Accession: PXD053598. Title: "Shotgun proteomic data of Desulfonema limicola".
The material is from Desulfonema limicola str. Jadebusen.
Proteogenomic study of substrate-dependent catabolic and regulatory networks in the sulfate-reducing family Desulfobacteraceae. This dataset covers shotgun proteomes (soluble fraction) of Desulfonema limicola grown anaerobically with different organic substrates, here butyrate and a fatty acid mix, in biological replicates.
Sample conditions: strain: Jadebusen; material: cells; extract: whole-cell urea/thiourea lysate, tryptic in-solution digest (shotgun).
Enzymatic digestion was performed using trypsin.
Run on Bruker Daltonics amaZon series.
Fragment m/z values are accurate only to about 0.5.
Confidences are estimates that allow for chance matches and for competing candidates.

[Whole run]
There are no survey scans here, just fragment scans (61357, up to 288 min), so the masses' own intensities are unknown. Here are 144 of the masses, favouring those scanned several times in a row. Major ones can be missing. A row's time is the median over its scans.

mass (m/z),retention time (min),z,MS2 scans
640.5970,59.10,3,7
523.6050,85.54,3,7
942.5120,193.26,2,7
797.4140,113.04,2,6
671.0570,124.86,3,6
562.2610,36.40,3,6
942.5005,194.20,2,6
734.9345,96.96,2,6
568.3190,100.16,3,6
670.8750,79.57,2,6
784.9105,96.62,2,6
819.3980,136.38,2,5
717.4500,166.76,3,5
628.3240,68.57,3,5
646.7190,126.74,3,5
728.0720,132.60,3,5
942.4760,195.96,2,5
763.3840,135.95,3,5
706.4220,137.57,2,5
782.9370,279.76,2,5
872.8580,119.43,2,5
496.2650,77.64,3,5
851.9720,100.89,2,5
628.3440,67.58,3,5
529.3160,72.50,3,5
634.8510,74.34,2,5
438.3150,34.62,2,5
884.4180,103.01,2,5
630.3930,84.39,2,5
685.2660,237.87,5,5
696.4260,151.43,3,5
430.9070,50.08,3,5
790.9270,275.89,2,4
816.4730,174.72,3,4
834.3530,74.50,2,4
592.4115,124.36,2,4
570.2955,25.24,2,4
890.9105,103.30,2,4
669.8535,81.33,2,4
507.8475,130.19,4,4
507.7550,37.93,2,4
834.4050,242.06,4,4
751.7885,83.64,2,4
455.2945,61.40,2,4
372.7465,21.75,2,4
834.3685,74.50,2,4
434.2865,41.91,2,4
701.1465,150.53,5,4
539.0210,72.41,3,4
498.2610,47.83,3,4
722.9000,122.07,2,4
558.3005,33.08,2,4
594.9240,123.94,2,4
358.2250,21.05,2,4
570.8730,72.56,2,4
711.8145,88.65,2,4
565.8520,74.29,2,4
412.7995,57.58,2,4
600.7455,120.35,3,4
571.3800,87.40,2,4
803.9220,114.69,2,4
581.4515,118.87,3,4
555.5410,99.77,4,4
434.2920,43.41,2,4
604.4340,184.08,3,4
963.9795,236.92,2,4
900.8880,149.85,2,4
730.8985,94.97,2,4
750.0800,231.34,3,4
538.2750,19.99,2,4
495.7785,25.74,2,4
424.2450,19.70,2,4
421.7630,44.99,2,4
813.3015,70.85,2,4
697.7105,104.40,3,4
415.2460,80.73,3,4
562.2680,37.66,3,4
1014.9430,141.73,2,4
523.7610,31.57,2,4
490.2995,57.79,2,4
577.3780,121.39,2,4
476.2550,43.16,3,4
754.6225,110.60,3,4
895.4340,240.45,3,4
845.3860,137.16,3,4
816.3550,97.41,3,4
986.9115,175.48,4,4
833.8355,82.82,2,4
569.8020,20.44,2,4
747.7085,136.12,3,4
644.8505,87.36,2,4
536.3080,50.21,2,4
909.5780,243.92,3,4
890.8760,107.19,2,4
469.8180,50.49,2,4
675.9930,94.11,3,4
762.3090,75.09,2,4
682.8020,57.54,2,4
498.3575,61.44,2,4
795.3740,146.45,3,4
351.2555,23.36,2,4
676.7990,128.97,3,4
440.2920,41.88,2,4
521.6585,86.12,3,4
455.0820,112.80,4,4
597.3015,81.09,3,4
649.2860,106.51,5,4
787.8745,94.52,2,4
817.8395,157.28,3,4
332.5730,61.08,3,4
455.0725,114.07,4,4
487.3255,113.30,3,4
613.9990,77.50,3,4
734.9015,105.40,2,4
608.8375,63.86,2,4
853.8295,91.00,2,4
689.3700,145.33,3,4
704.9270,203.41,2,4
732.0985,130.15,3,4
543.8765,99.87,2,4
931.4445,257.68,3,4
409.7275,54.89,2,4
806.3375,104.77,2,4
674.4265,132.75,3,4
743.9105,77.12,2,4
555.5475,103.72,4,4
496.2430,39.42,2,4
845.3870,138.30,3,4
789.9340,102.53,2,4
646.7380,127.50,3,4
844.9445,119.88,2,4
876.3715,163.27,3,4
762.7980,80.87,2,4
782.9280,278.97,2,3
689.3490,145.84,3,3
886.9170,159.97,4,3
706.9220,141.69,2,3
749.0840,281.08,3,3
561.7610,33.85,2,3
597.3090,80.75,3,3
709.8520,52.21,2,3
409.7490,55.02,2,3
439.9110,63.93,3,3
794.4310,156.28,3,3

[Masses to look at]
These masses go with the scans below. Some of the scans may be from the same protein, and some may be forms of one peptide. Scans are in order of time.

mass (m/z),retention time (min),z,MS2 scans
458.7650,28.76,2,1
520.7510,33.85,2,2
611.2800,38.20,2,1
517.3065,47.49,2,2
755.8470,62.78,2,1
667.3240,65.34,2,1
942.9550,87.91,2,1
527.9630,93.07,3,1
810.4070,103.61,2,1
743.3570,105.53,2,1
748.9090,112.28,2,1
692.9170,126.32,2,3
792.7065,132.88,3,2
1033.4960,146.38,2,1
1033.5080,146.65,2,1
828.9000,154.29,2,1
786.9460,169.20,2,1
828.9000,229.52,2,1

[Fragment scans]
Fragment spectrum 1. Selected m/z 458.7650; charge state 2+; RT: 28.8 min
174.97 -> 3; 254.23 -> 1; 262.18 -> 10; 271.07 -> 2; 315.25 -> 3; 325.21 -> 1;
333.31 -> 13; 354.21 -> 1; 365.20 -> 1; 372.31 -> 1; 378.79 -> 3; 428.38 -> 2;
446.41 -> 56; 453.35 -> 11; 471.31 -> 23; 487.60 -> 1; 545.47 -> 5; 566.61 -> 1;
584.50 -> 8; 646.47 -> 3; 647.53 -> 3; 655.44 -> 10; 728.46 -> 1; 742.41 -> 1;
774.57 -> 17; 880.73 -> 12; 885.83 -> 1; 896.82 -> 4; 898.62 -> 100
Fragment matches:
* 262.18 = y2+ +SR
* 333.31 = y3+ +A
* 446.41 = y4+ +L
* 545.47 = y5+ +V
* 646.47 = y6+ +T
* 774.57 = y7+ +Q
* 372.31 = b4+
* 471.31 = b5+ +V
* 584.50 = b6+ +L
* 655.44 = b7+ +A
* 315.25 = y3-H2O+
* 428.38 = y4-H2O+
* 378.79 = y7-H2O++
* 254.23 = b3-NH3+
* 354.21 = b4-H2O+
* 453.35 = b5-H2O+
Sequence: AAQTVLASR - 99%
Protein: Phospho-2-dehydro-3-deoxyheptonate aldolase (aroF3, A0A975BA40)

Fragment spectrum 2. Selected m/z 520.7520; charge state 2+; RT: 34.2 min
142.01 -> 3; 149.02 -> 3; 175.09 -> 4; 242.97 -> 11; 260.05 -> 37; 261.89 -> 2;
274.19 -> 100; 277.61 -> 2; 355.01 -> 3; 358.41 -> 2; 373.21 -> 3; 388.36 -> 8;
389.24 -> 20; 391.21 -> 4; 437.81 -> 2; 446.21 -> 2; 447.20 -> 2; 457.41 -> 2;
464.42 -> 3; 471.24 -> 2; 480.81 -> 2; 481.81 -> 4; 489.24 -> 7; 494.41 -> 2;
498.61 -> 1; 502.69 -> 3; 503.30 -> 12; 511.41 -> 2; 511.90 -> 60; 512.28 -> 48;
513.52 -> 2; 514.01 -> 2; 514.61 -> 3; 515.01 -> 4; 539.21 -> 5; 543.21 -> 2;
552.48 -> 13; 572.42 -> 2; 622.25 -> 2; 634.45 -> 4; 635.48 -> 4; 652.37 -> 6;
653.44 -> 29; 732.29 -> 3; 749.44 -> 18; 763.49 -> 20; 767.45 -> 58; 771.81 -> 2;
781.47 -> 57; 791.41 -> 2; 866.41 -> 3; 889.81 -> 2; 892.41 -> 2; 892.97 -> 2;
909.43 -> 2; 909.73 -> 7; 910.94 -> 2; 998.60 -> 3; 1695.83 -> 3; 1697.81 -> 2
Fragment matches:
* 175.09 = y1+ +R
* 274.19 = y2+ +V
* 389.24 = y3+ +D
* 552.48 = y4+ +Y
* 653.44 = y5+ +T
* 781.47 = y6+ +Q
* 391.21 = y6++
* 909.73 = y7+ +Q
* 260.05 = b2+ +MQ
* 388.36 = b3+ +Q
* 489.24 = b4+ +T
* 652.37 = b5+ +Y
* 767.45 = b6+ +D
* 866.41 = b7+ +V
* 763.49 = y6-H2O+
* 242.97 = b2-NH3+
* 471.24 = b4-H2O+
* 634.45 = b5-H2O+
* 749.44 = b6-H2O+
* 511.90 = prec-H2O++
Sequence: MQQTYDVR - 99%
Protein: Phospho-2-dehydro-3-deoxyheptonate aldolase (aroF3, A0A975BA40)

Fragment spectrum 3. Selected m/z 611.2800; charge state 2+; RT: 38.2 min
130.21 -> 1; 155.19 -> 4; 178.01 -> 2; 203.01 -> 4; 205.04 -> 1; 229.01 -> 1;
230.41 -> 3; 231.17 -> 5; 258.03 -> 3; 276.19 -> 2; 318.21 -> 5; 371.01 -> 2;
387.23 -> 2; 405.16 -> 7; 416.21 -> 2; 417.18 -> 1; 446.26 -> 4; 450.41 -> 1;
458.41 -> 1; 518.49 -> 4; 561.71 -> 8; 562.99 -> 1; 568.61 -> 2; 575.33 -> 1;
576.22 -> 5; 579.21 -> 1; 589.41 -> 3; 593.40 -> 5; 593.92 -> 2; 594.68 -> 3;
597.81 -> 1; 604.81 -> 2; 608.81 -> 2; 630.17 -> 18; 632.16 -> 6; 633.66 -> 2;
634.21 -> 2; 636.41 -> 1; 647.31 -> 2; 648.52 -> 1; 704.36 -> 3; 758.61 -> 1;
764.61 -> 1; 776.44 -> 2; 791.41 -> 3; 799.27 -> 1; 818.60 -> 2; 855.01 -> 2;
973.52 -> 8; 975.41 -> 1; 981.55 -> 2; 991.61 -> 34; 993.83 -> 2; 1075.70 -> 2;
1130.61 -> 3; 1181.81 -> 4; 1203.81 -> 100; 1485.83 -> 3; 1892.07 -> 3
Fragment matches:
* 276.19 = y2+ +EK
* 405.16 = y3+ +E
* 518.49 = y4+ +I
* 647.31 = y5+ +E
* 991.61 = y8+ +SQE
* 561.71 = y9++ +M
* 231.17 = b2+ +VM
* 318.21 = b3+ +S
* 446.26 = b4+ +Q
* 575.33 = b5+ +E
* 704.36 = b6+ +E
* 1075.70 = b9+ +IEE
* 630.17 = y5-NH3+
* 973.52 = y8-H2O+
Sequence: VMSQEEIEEK - 99%
Protein: Universal stress protein A (dnl_49670, A0A975GIH0)

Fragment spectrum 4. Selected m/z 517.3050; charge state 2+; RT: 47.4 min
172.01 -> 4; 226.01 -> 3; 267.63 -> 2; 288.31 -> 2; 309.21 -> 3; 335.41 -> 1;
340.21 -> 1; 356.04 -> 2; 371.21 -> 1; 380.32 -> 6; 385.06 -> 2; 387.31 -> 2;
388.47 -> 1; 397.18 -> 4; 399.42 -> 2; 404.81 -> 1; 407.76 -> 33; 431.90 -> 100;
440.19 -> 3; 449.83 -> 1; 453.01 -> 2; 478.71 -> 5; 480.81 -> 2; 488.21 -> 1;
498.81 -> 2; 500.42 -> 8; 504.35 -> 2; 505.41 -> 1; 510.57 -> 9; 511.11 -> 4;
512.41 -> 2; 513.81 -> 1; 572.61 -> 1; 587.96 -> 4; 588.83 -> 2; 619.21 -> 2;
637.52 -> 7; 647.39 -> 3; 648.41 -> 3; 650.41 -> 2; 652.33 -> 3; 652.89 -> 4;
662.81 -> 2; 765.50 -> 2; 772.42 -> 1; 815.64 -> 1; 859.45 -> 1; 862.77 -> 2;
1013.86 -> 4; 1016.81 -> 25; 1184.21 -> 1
Fragment matches:
* 387.31 = y3+ +VLR
* 500.42 = y4+ +I
* 637.52 = y5+ +H
* 765.50 = y7+ +GA
* 431.90 = y8++ +P
* 172.01 = b2+ +GN
* 397.18 = b5+ +PGA
* 647.39 = b7+ +HI
* 309.21 = b4-NH3+
* 380.32 = b5-NH3+
Sequence: GNPGAHIVLR - 99%
Protein: Phospho-2-dehydro-3-deoxyheptonate aldolase (aroF3, A0A975BA40)

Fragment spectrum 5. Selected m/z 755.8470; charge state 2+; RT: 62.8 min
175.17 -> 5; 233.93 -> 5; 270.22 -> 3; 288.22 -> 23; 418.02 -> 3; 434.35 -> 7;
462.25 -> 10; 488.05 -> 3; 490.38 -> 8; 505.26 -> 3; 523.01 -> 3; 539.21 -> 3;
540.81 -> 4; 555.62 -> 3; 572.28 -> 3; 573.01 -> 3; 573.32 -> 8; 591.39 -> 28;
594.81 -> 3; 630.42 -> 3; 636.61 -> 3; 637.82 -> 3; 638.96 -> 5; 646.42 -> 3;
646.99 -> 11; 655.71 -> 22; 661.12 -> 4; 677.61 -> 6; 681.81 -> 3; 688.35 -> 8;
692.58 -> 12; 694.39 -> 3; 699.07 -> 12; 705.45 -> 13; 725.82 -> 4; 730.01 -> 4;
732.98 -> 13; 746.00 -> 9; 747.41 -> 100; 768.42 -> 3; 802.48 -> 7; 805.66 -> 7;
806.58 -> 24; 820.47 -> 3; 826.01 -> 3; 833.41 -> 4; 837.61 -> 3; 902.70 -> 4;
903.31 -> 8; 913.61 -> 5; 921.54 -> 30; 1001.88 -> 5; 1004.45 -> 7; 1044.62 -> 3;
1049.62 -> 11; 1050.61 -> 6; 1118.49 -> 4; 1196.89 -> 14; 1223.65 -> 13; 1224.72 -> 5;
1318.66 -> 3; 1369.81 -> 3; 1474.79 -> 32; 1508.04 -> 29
Fragment matches:
* 175.17 = y1+ +R
* 288.22 = y2+ +L
* 490.38 = y4+ +SD
* 591.39 = y5+ +T
* 692.58 = y6+ +T
* 806.58 = y7+ +N
* 921.54 = y8+ +D
* 1049.62 = y9+ +Q
* 462.25 = b4+
* 705.45 = b6+ +QD
* 1223.65 = b11+
* 270.22 = y2-H2O+
* 646.99 = y11-H2O++
* 572.28 = b5-H2O+
* 688.35 = b6-NH3+
* 802.48 = b7-NH3+
* 1004.45 = b9-NH3+
* 1318.66 = b12-H2O+
* 434.35 = a4+
* 1050.61 = y9+ 13C
* 1224.72 = b11+ 13C
Sequence: ISNFQDNTTSDLR - 99%
Protein: Carboxy-terminal-processing protease (ctpA, A0A975BC75)

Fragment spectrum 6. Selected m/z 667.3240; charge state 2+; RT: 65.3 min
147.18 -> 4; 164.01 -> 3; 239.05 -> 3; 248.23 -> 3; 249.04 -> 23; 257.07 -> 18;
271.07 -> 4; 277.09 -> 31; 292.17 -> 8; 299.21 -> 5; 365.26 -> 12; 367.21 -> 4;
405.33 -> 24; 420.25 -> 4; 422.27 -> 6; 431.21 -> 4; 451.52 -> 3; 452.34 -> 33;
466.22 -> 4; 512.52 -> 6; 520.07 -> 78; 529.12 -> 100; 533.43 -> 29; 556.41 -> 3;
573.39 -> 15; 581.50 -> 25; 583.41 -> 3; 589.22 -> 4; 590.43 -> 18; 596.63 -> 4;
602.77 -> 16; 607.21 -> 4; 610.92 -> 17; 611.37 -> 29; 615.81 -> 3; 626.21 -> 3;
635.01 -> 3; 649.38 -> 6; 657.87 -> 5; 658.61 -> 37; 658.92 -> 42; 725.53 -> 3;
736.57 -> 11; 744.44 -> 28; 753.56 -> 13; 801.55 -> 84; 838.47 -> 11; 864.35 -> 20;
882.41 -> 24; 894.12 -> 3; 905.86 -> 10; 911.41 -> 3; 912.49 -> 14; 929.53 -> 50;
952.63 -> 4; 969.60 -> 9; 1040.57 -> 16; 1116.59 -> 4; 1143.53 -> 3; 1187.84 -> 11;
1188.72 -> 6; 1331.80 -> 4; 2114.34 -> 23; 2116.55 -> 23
Fragment matches:
* 147.18 = y1+ +K
* 365.26 = y3+ +FA
* 452.34 = y4+ +S
* 581.50 = y5+ +E
* 744.44 = y6+ +Y
* 801.55 = y7+ +G
* 929.53 = y8+ +Q
* 529.12 = y9++ +Q
* 610.92 = y10++ +Y
* 277.09 = b2+ +IY
* 405.33 = b3+ +Q
* 533.43 = b4+ +Q
* 590.43 = b5+ +G
* 753.56 = b6+ +Y
* 882.41 = b7+ +E
* 969.60 = b8+ +S
* 1116.59 = b9+ +F
* 911.41 = y8-H2O+
* 912.49 = y8-NH3+
* 1040.57 = y9-NH3+
* 573.39 = b5-NH3+
* 736.57 = b6-NH3+
* 864.35 = b7-H2O+
* 952.63 = b8-NH3+
* 725.53 = a6+
* 658.61 = prec-H2O++
Sequence: IYQQGYESFAK - 99%
Protein: Phasin family protein (dnl_32750, A0A975B8S2)

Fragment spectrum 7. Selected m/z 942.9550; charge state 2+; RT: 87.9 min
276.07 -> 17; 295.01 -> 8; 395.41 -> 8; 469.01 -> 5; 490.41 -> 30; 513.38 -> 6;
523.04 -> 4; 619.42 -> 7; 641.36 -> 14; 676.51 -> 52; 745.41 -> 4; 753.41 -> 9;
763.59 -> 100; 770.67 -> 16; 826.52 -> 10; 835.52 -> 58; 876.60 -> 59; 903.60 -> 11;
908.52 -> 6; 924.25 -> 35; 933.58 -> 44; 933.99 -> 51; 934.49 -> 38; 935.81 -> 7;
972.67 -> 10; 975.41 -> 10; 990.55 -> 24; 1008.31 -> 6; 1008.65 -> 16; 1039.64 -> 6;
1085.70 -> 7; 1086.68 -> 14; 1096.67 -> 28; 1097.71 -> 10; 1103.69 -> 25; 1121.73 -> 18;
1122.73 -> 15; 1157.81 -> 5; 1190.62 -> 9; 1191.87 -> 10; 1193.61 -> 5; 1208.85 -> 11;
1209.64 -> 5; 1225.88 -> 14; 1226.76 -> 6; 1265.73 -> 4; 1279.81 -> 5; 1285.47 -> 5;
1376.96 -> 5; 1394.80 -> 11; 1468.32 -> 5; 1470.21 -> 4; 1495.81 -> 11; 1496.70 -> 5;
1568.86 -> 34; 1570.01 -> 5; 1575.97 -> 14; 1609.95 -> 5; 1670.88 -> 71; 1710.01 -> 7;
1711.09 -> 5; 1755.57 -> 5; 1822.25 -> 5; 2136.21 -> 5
Fragment matches:
* 490.41 = y4+
* 619.42 = y5+ +E
* 676.51 = y6+ +G
* 763.59 = y7+ +S
* 876.60 = y8+ +I
* 1039.64 = y9+ +Y
* 1096.67 = y10+ +G
* 1225.88 = y11+ +E
* 1568.86 = y14+ +TNQ
* 835.52 = y15++ +T
* 1008.65 = b9+
* 1121.73 = b10+ +I
* 1208.85 = b11+ +S
* 1265.73 = b12+ +G
* 1394.80 = b13+ +E
* 1495.81 = b14+ +T
* 1710.01 = b16+ +LT
* 745.41 = y7-H2O+
* 826.52 = y15-H2O++
* 513.38 = b5-H2O+
* 641.36 = b6-H2O+
* 990.55 = b9-H2O+
* 1103.69 = b10-H2O+
* 1190.62 = b11-H2O+
* 933.58 = prec-H2O++
* 1097.71 = y10+ 13C
* 1122.73 = b10+ 13C
* 1226.76 = y11+ 13C
* 1496.70 = b14+ 13C
* 1570.01 = y14+ 13C
* 1711.09 = b16+ 13C
Sequence: TLTTNQEGYISGETLTR isolated at M+1 - 90%
Protein: Antibiotic biosynthesis monooxygenase domain-containing protein (dnl_22110, A0A975B705)

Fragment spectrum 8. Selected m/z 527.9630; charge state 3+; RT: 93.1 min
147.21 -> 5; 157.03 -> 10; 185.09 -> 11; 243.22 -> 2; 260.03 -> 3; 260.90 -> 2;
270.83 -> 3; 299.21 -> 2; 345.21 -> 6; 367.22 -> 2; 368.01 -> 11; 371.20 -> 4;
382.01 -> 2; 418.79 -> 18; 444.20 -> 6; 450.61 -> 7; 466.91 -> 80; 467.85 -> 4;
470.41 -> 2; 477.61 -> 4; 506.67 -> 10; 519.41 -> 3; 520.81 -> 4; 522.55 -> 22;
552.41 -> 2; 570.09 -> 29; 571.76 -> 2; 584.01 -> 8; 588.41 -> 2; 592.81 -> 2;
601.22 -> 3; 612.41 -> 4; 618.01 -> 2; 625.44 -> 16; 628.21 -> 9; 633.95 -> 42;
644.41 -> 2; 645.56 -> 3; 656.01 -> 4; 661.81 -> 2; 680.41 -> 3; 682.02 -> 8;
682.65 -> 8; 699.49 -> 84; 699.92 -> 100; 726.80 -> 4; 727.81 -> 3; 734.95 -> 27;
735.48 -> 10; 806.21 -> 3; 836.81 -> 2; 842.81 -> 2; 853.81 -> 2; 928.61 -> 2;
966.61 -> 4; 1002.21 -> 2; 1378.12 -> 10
Fragment matches:
* 147.21 = y1+ +K
* 260.03 = y2+ +I
* 612.41 = y6+
* 966.61 = y10+
* 570.09 = y12++ +GD
* 633.95 = y13++ +Q
* 699.49 = y14++ +M
* 466.91 = y14+++
* 734.95 = y15++ +A
* 185.09 = b2+ +LA
* 444.20 = b4+ +MQ
* 661.81 = b14++
* 157.03 = a2+
Sequence: LAMQGDILGASAHGIK - 99%
Protein: Methylenetetrahydrofolate reductase (dnl_57470, A0A975BD66)

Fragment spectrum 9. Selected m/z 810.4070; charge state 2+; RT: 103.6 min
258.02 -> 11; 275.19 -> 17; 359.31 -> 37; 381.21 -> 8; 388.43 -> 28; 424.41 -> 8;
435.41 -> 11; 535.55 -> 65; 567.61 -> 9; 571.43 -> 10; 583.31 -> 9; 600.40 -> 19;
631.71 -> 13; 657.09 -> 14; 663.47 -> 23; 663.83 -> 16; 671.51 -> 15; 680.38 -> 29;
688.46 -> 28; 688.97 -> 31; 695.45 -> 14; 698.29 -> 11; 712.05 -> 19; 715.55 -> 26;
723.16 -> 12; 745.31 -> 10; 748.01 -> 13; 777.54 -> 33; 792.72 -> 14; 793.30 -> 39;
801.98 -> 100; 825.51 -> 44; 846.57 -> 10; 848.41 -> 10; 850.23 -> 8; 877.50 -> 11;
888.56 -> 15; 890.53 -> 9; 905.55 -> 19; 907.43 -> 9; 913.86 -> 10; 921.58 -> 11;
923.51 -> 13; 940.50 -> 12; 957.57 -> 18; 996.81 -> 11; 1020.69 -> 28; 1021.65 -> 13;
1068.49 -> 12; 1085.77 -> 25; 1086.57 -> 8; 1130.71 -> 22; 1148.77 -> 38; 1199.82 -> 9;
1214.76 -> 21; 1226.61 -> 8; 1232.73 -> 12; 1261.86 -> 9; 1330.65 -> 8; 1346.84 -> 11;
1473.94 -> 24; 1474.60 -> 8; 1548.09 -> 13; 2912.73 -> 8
Fragment matches:
* 275.19 = y2+ +QK
* 388.43 = y3+ +L
* 535.55 = y4+ +F
* 663.47 = y5+ +Q
* 777.54 = y6+ +N
* 905.55 = y7+ +Q
* 1020.69 = y8+ +D
* 1148.77 = y9+ +Q
* 1261.86 = y10+ +L
* 631.71 = y10++
* 688.46 = y11++ +N
* 745.31 = y12++ +L
* 359.31 = b3+ +MLN
* 600.40 = b5+ +LQ
* 715.55 = b6+ +D
* 957.57 = b8+ +QN
* 1085.77 = b9+ +Q
* 1232.73 = b10+ +F
* 1473.94 = b12+ +LQ
* 888.56 = y7-NH3+
* 1130.71 = y9-H2O+
* 583.31 = b5-NH3+
* 825.51 = b7-H2O+
* 940.50 = b8-NH3+
* 1068.49 = b9-NH3+
* 1214.76 = b10-H2O+
* 1021.65 = y8+ 13C
* 1086.57 = b9+ 13C
Sequence: MLNLQDQNQFLQK - 99%
Protein: Phasin family protein (dnl_32750, A0A975B8S2)

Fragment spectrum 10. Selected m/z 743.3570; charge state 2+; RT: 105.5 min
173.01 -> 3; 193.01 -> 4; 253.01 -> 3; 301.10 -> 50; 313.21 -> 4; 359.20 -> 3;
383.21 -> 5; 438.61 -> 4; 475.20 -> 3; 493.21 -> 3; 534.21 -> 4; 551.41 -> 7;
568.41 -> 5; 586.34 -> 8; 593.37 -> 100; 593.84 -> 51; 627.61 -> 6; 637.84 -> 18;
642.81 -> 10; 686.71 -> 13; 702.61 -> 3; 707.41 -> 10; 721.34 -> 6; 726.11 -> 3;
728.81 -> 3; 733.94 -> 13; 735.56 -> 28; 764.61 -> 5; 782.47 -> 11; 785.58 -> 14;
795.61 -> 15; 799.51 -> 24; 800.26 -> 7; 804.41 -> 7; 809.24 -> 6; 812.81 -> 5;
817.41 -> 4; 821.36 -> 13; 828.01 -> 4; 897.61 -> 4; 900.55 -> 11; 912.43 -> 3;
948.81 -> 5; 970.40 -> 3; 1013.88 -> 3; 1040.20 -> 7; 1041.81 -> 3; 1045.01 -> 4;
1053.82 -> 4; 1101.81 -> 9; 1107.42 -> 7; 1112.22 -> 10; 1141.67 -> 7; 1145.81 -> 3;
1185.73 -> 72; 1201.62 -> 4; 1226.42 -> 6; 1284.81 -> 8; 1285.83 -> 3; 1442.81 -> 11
Fragment matches:
* 359.20 = y3+ +VIK
* 785.58 = y7+
* 900.55 = y8+ +D
* 1185.73 = y11+ +PGM
* 593.37 = y11++
* 1284.81 = y12+ +V
* 642.81 = y12++
* 301.10 = b3+ +NSV
* 586.34 = b6+ +PGM
* 897.61 = b9+ +DVP
* 568.41 = b6-H2O+
* 782.47 = b8-H2O+
* 686.71 = y13++ or y6+
* 1285.83 = y12+ 13C
Sequence: NSVPGMDVPDDVIK - 99%
Protein: Methylenetetrahydrofolate reductase (dnl_57470, A0A975BD66)

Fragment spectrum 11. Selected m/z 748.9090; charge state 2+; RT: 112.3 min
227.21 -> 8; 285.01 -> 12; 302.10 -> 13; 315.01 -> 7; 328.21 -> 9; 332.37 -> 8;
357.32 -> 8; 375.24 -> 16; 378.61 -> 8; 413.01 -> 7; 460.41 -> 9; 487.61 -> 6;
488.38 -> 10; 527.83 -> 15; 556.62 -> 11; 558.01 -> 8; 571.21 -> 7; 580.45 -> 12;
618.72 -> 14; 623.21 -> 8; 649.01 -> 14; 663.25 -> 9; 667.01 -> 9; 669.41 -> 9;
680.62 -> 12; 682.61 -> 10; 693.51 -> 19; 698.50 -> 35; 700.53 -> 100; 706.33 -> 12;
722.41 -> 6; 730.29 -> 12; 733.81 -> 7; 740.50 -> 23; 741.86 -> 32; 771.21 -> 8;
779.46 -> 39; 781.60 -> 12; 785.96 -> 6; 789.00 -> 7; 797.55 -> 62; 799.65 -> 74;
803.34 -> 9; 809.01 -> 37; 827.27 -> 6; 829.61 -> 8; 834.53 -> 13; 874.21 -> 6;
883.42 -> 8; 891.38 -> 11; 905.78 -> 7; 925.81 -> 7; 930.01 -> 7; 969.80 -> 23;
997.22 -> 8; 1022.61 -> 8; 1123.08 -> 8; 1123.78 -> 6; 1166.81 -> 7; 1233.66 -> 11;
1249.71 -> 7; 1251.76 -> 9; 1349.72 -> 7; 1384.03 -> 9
Fragment matches:
* 375.24 = y3+ +EVK
* 488.38 = y4+ +I
* 700.53 = y6+ +PD
* 799.65 = y7+ +V
* 969.80 = y9+ +GI
* 649.01 = y12++ +QAQ
* 698.50 = b7+
* 797.55 = b8+ +V
* 1251.76 = b12+
* 357.32 = y3-H2O+
* 682.61 = y6-H2O+
* 781.60 = y7-H2O+
* 680.62 = b7-H2O+
* 779.46 = b8-H2O+
* 1233.66 = b12-H2O+
Sequence: SIQAQGIVPDIEVK - 99%
Protein: Carboxy-terminal-processing protease (ctpA, A0A975BC75)

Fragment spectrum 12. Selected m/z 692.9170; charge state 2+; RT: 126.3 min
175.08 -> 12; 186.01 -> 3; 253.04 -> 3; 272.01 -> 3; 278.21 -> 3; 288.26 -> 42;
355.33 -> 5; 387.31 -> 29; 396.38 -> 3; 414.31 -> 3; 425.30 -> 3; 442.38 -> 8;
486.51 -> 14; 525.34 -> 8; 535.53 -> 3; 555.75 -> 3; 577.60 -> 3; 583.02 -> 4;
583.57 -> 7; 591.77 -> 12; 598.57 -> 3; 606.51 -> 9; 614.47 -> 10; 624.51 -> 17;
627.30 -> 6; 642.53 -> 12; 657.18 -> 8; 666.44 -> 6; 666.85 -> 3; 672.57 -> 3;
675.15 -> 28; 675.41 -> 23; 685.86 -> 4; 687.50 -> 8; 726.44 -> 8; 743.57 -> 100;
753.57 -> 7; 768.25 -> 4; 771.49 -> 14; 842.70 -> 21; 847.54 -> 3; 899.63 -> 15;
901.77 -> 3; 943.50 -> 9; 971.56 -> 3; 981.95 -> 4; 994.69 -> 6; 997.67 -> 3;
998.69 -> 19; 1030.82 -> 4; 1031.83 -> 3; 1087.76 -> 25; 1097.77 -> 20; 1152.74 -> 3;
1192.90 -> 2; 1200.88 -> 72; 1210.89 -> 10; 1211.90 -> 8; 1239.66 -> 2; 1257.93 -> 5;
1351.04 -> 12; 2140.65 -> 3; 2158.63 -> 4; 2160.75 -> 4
Fragment matches:
* 175.08 = y1+ +R
* 288.26 = y2+ +L
* 387.31 = y3+ +V
* 486.51 = y4+ +V
* 614.47 = y5+ +Q
* 743.57 = y6+ +E
* 842.70 = y7+ +V
* 943.50 = y8+ +T
* 1030.82 = y9+ +S
* 1087.76 = y10+ +G
* 1200.88 = y11+ +L
* 355.33 = b4+
* 442.38 = b5+ +S
* 642.53 = b7+ +TV
* 771.49 = b8+ +E
* 899.63 = b9+ +Q
* 998.69 = b10+ +V
* 1097.77 = b11+ +V
* 1210.89 = b12+ +L
* 726.44 = y6-NH3+
* 535.53 = y10-H2O++
* 525.34 = b6-H2O+
* 624.51 = b7-H2O+
* 753.57 = b8-H2O+
* 1192.90 = b12-H2O+
* 414.31 = a5+
* 1031.83 = y9+ 13C
* 1211.90 = b12+ 13C
Sequence: ALLGSTVEQVVLR - 99%
Protein: Universal stress protein A (dnl_49670, A0A975GIH0)

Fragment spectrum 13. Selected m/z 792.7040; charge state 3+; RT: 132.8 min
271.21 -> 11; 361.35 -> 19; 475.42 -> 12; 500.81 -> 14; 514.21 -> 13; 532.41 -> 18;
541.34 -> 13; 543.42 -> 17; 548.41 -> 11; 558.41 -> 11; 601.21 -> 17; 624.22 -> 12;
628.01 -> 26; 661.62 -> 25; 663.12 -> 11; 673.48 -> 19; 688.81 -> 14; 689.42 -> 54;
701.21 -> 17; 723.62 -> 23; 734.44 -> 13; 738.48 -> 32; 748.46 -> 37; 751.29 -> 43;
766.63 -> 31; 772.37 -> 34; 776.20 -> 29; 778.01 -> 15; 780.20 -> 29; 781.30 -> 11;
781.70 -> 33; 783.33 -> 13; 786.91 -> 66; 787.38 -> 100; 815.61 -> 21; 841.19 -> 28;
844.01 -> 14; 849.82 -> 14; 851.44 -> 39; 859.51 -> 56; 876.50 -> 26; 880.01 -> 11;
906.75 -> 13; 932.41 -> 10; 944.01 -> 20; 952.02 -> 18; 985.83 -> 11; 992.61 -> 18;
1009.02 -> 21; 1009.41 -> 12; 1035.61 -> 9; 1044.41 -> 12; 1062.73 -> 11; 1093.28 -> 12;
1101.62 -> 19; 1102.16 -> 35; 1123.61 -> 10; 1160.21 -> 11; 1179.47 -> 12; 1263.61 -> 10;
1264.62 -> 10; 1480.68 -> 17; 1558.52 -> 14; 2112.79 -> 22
Fragment matches:
* 361.35 = y2+ +WR
* 475.42 = y3+ +N
* 661.62 = y5+ +AD
* 748.46 = y6+ +S
* 876.50 = y7+ +Q
* 1062.73 = y8+ +W
* 1263.61 = y10+ +SN
* 688.81 = y11++ +I
* 738.48 = y12++ +V
* 500.81 = b9++
* 601.21 = b11++ +IS
* 751.29 = b13++ +NW
* 1101.62 = b19++
* 859.51 = y7-NH3+
* 1044.41 = y8-H2O+
* 548.41 = b10-H2O++
* 786.91 = prec-H2O+++
* 1264.62 = y10+ 13C
Sequence: FDKPGENLVISNWQSADNWR - 99%
Protein: Antibiotic biosynthesis monooxygenase domain-containing protein (dnl_22110, A0A975B705)

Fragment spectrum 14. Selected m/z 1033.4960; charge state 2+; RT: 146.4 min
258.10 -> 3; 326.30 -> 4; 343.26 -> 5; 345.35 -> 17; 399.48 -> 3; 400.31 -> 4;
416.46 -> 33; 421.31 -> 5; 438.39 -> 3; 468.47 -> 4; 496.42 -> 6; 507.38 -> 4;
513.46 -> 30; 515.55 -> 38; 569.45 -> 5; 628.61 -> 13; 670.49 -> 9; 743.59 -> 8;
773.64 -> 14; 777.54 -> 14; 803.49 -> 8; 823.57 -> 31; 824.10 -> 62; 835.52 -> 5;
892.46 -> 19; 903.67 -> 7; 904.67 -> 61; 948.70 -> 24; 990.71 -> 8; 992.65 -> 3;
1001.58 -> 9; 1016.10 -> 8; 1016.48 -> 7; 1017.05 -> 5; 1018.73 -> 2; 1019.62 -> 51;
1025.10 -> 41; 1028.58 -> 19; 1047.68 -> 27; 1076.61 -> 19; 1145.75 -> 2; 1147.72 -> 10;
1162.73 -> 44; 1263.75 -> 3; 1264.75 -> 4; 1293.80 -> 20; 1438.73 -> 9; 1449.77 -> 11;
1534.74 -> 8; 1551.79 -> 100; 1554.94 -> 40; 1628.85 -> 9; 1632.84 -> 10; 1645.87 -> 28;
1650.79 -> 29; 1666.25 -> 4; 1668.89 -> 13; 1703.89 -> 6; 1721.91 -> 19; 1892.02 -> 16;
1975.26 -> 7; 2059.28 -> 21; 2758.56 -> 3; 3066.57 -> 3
Fragment matches:
* 345.35 = y3+ +GLR
* 416.46 = y4+ +A
* 515.55 = y5+ +V
* 628.61 = y6+ +I
* 743.59 = y7+ +D
* 903.67 = y8+ +C[Carbamidomethyl]
* 990.71 = y9+ +S
* 1047.68 = y10+ +G
* 1162.73 = y11+ +D
* 1293.80 = y12+ +M
* 777.54 = y14++ +PY
* 1668.89 = y15+ +D
* 948.70 = y17++ +IN
* 513.46 = b5+
* 773.64 = b7+ +PY
* 904.67 = b8+ +M
* 1019.62 = b9+ +D
* 1076.61 = b10+ +G
* 1438.73 = b13+ +SC[Carbamidomethyl]D
* 1551.79 = b14+ +I
* 1650.79 = b15+ +V
* 1721.91 = b16+ +A
* 1892.02 = b18+ +GL
* 399.48 = y4-NH3+
* 496.42 = b5-NH3+
* 1001.58 = b9-H2O+
* 1534.74 = b14-NH3+
* 1632.84 = b15-H2O+
* 1703.89 = b16-H2O+
Sequence: GLINDPYMDGSC[Carbamidomethyl]DIVAGLR - 99%
Protein: Phospho-2-dehydro-3-deoxyheptonate aldolase (aroF3, A0A975BA40)

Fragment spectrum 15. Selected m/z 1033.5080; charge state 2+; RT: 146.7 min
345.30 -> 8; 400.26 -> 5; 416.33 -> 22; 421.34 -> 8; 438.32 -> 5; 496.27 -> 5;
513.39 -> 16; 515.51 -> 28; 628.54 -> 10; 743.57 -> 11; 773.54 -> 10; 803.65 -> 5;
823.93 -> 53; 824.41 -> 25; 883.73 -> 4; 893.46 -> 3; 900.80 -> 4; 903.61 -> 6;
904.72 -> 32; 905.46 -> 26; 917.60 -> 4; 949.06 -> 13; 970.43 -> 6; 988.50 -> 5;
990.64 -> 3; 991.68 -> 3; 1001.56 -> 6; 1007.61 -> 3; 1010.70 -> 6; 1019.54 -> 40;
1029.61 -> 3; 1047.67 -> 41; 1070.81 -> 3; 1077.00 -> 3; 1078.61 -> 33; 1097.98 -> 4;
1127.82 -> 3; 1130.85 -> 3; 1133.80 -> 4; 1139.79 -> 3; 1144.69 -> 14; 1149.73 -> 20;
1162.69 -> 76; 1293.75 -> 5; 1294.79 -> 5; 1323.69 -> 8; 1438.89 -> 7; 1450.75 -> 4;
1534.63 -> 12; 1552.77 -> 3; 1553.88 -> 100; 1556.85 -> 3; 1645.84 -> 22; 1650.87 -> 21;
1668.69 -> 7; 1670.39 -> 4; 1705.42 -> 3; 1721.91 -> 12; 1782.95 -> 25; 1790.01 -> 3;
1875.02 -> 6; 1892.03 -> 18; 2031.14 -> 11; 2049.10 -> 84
The same precursor as scan 14 and at about the same time. Shared peaks include scan 14's y5+, y6+, y7+, y8+, y9+, y10+, y11+ and y12+.
Fragment matches:
* 345.30 = y3+ +GLR
* 416.33 = y4+ +A
* 515.51 = y5+ +V
* 628.54 = y6+ +I
* 743.57 = y7+ +D
* 903.61 = y8+ +C[Carbamidomethyl]
* 990.64 = y9+ +S
* 1047.67 = y10+ +G
* 1162.69 = y11+ +D
* 1293.75 = y12+ +M
* 1553.88 = y14+ +PY
* 1782.95 = y16+ +ND
* 513.39 = b5+
* 773.54 = b7+ +PY
* 904.72 = b8+ +M
* 1019.54 = b9+ +D
* 1323.69 = b12+ +GSC[Carbamidomethyl]
* 1650.87 = b15+ +DIV
* 1721.91 = b16+ +A
* 1892.03 = b18+ +GL
* 1029.61 = y10-H2O+
* 1144.69 = y11-H2O+
* 1001.56 = b9-H2O+
* 1534.63 = b14-NH3+
* 1875.02 = b18-NH3+
Sequence: GLINDPYMDGSC[Carbamidomethyl]DIVAGLR - 99%
Protein: Phospho-2-dehydro-3-deoxyheptonate aldolase (aroF3, A0A975BA40)

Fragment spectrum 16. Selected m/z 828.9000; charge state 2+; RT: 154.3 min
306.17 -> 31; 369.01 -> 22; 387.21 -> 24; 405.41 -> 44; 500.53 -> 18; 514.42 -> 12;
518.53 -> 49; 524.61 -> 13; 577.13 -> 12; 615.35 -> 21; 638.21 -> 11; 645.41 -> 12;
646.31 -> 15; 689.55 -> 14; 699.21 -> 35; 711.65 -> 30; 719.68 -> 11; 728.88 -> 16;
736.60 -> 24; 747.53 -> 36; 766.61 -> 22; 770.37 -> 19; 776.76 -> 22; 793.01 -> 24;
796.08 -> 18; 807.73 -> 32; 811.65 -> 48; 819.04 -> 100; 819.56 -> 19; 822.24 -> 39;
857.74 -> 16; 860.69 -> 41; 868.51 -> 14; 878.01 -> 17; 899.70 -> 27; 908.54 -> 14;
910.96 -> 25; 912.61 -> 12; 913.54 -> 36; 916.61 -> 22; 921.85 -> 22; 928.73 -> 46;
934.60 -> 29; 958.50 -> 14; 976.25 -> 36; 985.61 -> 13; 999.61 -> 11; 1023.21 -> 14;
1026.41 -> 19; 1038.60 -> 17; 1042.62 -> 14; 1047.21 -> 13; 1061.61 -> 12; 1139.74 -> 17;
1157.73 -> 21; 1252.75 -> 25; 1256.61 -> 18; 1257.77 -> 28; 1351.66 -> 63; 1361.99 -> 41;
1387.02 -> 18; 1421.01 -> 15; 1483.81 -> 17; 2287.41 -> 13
Fragment matches:
* 306.17 = y2+ +MR
* 405.41 = y3+ +V
* 518.53 = y4+ +L
* 913.54 = y7+ +TMY
* 1042.62 = y8+ +E
* 1157.73 = y9+ +D
* 1256.61 = y10+ +V
* 728.88 = y12++ +AE
* 500.53 = b5+
* 615.35 = b6+ +D
* 976.25 = b9+ +ETM
* 1139.74 = b10+ +Y
* 1252.75 = b11+ +L
* 1351.66 = b12+ +V
* 387.21 = y3-H2O+
* 958.50 = b9-H2O+
Sequence: LSAEVDETMYLVMR - 99%
Protein: Phospho-2-dehydro-3-deoxyheptonate aldolase (aroF3, A0A975BA40)

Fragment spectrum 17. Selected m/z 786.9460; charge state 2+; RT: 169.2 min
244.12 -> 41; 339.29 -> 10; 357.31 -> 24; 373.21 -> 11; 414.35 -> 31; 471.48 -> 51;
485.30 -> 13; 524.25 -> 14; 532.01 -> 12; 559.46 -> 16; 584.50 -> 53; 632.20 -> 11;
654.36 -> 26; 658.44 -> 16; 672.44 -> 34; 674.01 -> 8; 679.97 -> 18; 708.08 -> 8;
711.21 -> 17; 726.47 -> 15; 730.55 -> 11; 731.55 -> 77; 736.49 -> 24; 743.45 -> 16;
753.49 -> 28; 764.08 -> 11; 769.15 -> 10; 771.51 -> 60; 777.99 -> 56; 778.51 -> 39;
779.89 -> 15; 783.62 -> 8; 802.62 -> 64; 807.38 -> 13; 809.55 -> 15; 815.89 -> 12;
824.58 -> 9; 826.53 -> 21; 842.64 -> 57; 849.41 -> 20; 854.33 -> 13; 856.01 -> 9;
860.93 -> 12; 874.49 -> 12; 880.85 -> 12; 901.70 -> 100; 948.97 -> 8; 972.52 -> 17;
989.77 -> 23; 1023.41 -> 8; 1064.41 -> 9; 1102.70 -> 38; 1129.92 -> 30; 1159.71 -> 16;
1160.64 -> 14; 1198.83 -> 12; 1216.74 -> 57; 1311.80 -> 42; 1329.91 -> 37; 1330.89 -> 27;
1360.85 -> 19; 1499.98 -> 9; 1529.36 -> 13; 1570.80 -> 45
Fragment matches:
* 244.12 = y2+ +PK
* 357.31 = y3+ +L
* 414.35 = y4+ +G
* 471.48 = y5+ +G
* 584.50 = y6+ +L
* 731.55 = y7+ +F
* 802.62 = y8+ +A
* 901.70 = y9+ +V
* 1129.92 = y11+ +DI
* 679.97 = y13++ +ND
* 730.55 = y14++ +T
* 559.46 = b5+
* 672.44 = b6+ +I
* 771.51 = b7+ +V
* 842.64 = b8+ +A
* 1102.70 = b10+ +FL
* 1159.71 = b11+ +G
* 1216.74 = b12+ +G
* 1329.91 = b13+ +L
* 339.29 = y3-H2O+
* 654.36 = b6-H2O+
* 753.49 = b7-H2O+
* 824.58 = b8-H2O+
* 972.52 = b9-NH3+
* 1311.80 = b13-H2O+
* 777.99 = prec-H2O++
* 1160.64 = b11+ 13C
* 1330.89 = b13+ 13C
Sequence: ITNDDIVAFLGGLPK - 99%
Protein: Nitrogen fixation protein NifU (nifU, A0A975B6C5)

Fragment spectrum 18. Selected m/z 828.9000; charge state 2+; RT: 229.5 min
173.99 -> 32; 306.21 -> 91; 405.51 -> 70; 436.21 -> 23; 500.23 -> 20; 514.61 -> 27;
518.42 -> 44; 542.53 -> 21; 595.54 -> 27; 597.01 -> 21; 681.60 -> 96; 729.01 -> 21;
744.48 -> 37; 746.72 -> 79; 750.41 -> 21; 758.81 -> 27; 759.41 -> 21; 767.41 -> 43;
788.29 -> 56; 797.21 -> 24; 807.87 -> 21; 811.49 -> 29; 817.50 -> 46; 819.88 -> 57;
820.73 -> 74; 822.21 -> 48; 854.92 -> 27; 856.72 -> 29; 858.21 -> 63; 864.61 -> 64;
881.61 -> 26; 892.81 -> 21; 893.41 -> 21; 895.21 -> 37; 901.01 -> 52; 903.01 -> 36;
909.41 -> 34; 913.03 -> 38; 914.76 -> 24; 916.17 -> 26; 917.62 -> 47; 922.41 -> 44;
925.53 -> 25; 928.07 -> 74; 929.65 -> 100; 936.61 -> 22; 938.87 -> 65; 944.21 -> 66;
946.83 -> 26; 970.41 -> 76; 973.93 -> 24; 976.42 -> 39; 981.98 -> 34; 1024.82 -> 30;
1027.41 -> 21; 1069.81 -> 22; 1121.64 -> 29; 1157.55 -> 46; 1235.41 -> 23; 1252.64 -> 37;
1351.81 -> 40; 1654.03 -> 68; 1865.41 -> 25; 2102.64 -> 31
Same precursor as scan 16, but 75 min later. Recurring here: that scan's b9+, b11+, b12+, y2+, y3+, y4+, y9+ and y12++.
Fragment matches:
* 306.21 = y2+ +MR
* 405.51 = y3+ +V
* 518.42 = y4+ +L
* 681.60 = y5+ +Y
* 1157.55 = y9+
* 729.01 = y12++ +AEV
* 500.23 = b5+
* 744.48 = b7+ +DE
* 976.42 = b9+ +TM
* 1252.64 = b11+ +YL
* 1351.81 = b12+ +V
* 1121.64 = b10-H2O+
* 819.88 = prec-H2O++
Sequence: LSAEVDETMYLVMR - 99%
Protein: Phospho-2-dehydro-3-deoxyheptonate aldolase (aroF3, A0A975BA40)

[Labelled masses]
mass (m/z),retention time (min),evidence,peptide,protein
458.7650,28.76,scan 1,AAQTVLASR,aroF3
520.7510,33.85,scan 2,MQQTYDVR,aroF3
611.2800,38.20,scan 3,VMSQEEIEEK,Universal stress protein A (A0A975GIH0)
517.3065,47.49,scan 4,GNPGAHIVLR,aroF3
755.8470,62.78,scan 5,ISNFQDNTTSDLR,ctpA
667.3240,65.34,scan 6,IYQQGYESFAK,Phasin family protein (A0A975B8S2)
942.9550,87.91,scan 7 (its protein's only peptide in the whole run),TLTTNQEGYISGETLTR isolated at M+1,Antibiotic biosynthesis monooxygenase domain-containing protein (A0A975B705) (rests on one peptide)
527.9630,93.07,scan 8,LAMQGDILGASAHGIK,Methylenetetrahydrofolate reductase (A0A975BD66)
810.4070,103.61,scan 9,MLNLQDQNQFLQK,Phasin family protein (A0A975B8S2)
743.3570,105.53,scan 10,NSVPGMDVPDDVIK,Methylenetetrahydrofolate reductase (A0A975BD66)
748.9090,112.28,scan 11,SIQAQGIVPDIEVK,ctpA
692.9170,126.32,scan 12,ALLGSTVEQVVLR,Universal stress protein A (A0A975GIH0)
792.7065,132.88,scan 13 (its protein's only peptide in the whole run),FDKPGENLVISNWQSADNWR,Antibiotic biosynthesis monooxygenase domain-containing protein (A0A975B705) (rests on one peptide)
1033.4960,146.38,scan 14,GLINDPYMDGSC[Carbamidomethyl]DIVAGLR,aroF3
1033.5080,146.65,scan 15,GLINDPYMDGSC[Carbamidomethyl]DIVAGLR,aroF3
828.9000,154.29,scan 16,LSAEVDETMYLVMR,aroF3
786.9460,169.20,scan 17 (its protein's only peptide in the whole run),ITNDDIVAFLGGLPK,nifU (rests on one peptide)
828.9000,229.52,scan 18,LSAEVDETMYLVMR,aroF3

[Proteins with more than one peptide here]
- Scans 1, 2, 4, 14, 15, 16 and 18: 5 peptides of Phospho-2-dehydro-3-deoxyheptonate aldolase (aroF3, A0A975BA40). These scans cover residues 1-8, 31-39, 78-91, 105-123 and 224-233 of its 361 residues.
- Scans 3 and 12: 2 peptides of Universal stress protein A (dnl_49670, A0A975GIH0). These scans cover residues 208-217 and 278-290 of its 308 residues.
- Scans 5 and 11: 2 peptides of Carboxy-terminal-processing protease (ctpA, A0A975BC75). These scans cover residues 206-218 and 353-366 of its 455 residues.
- Scans 6 and 9: 2 peptides of Phasin family protein (dnl_32750, A0A975B8S2). These scans cover residues 1-13 and 64-74 of its 90 residues.
- Scans 7 and 13: 2 peptides of Antibiotic biosynthesis monooxygenase domain-containing protein (dnl_22110, A0A975B705). These scans cover residues 28-64 of its 95 residues.
- Scans 8 and 10: 2 peptides of Methylenetetrahydrofolate reductase (dnl_57470, A0A975BD66). These scans cover residues 87-102 and 234-247 of its 311 residues.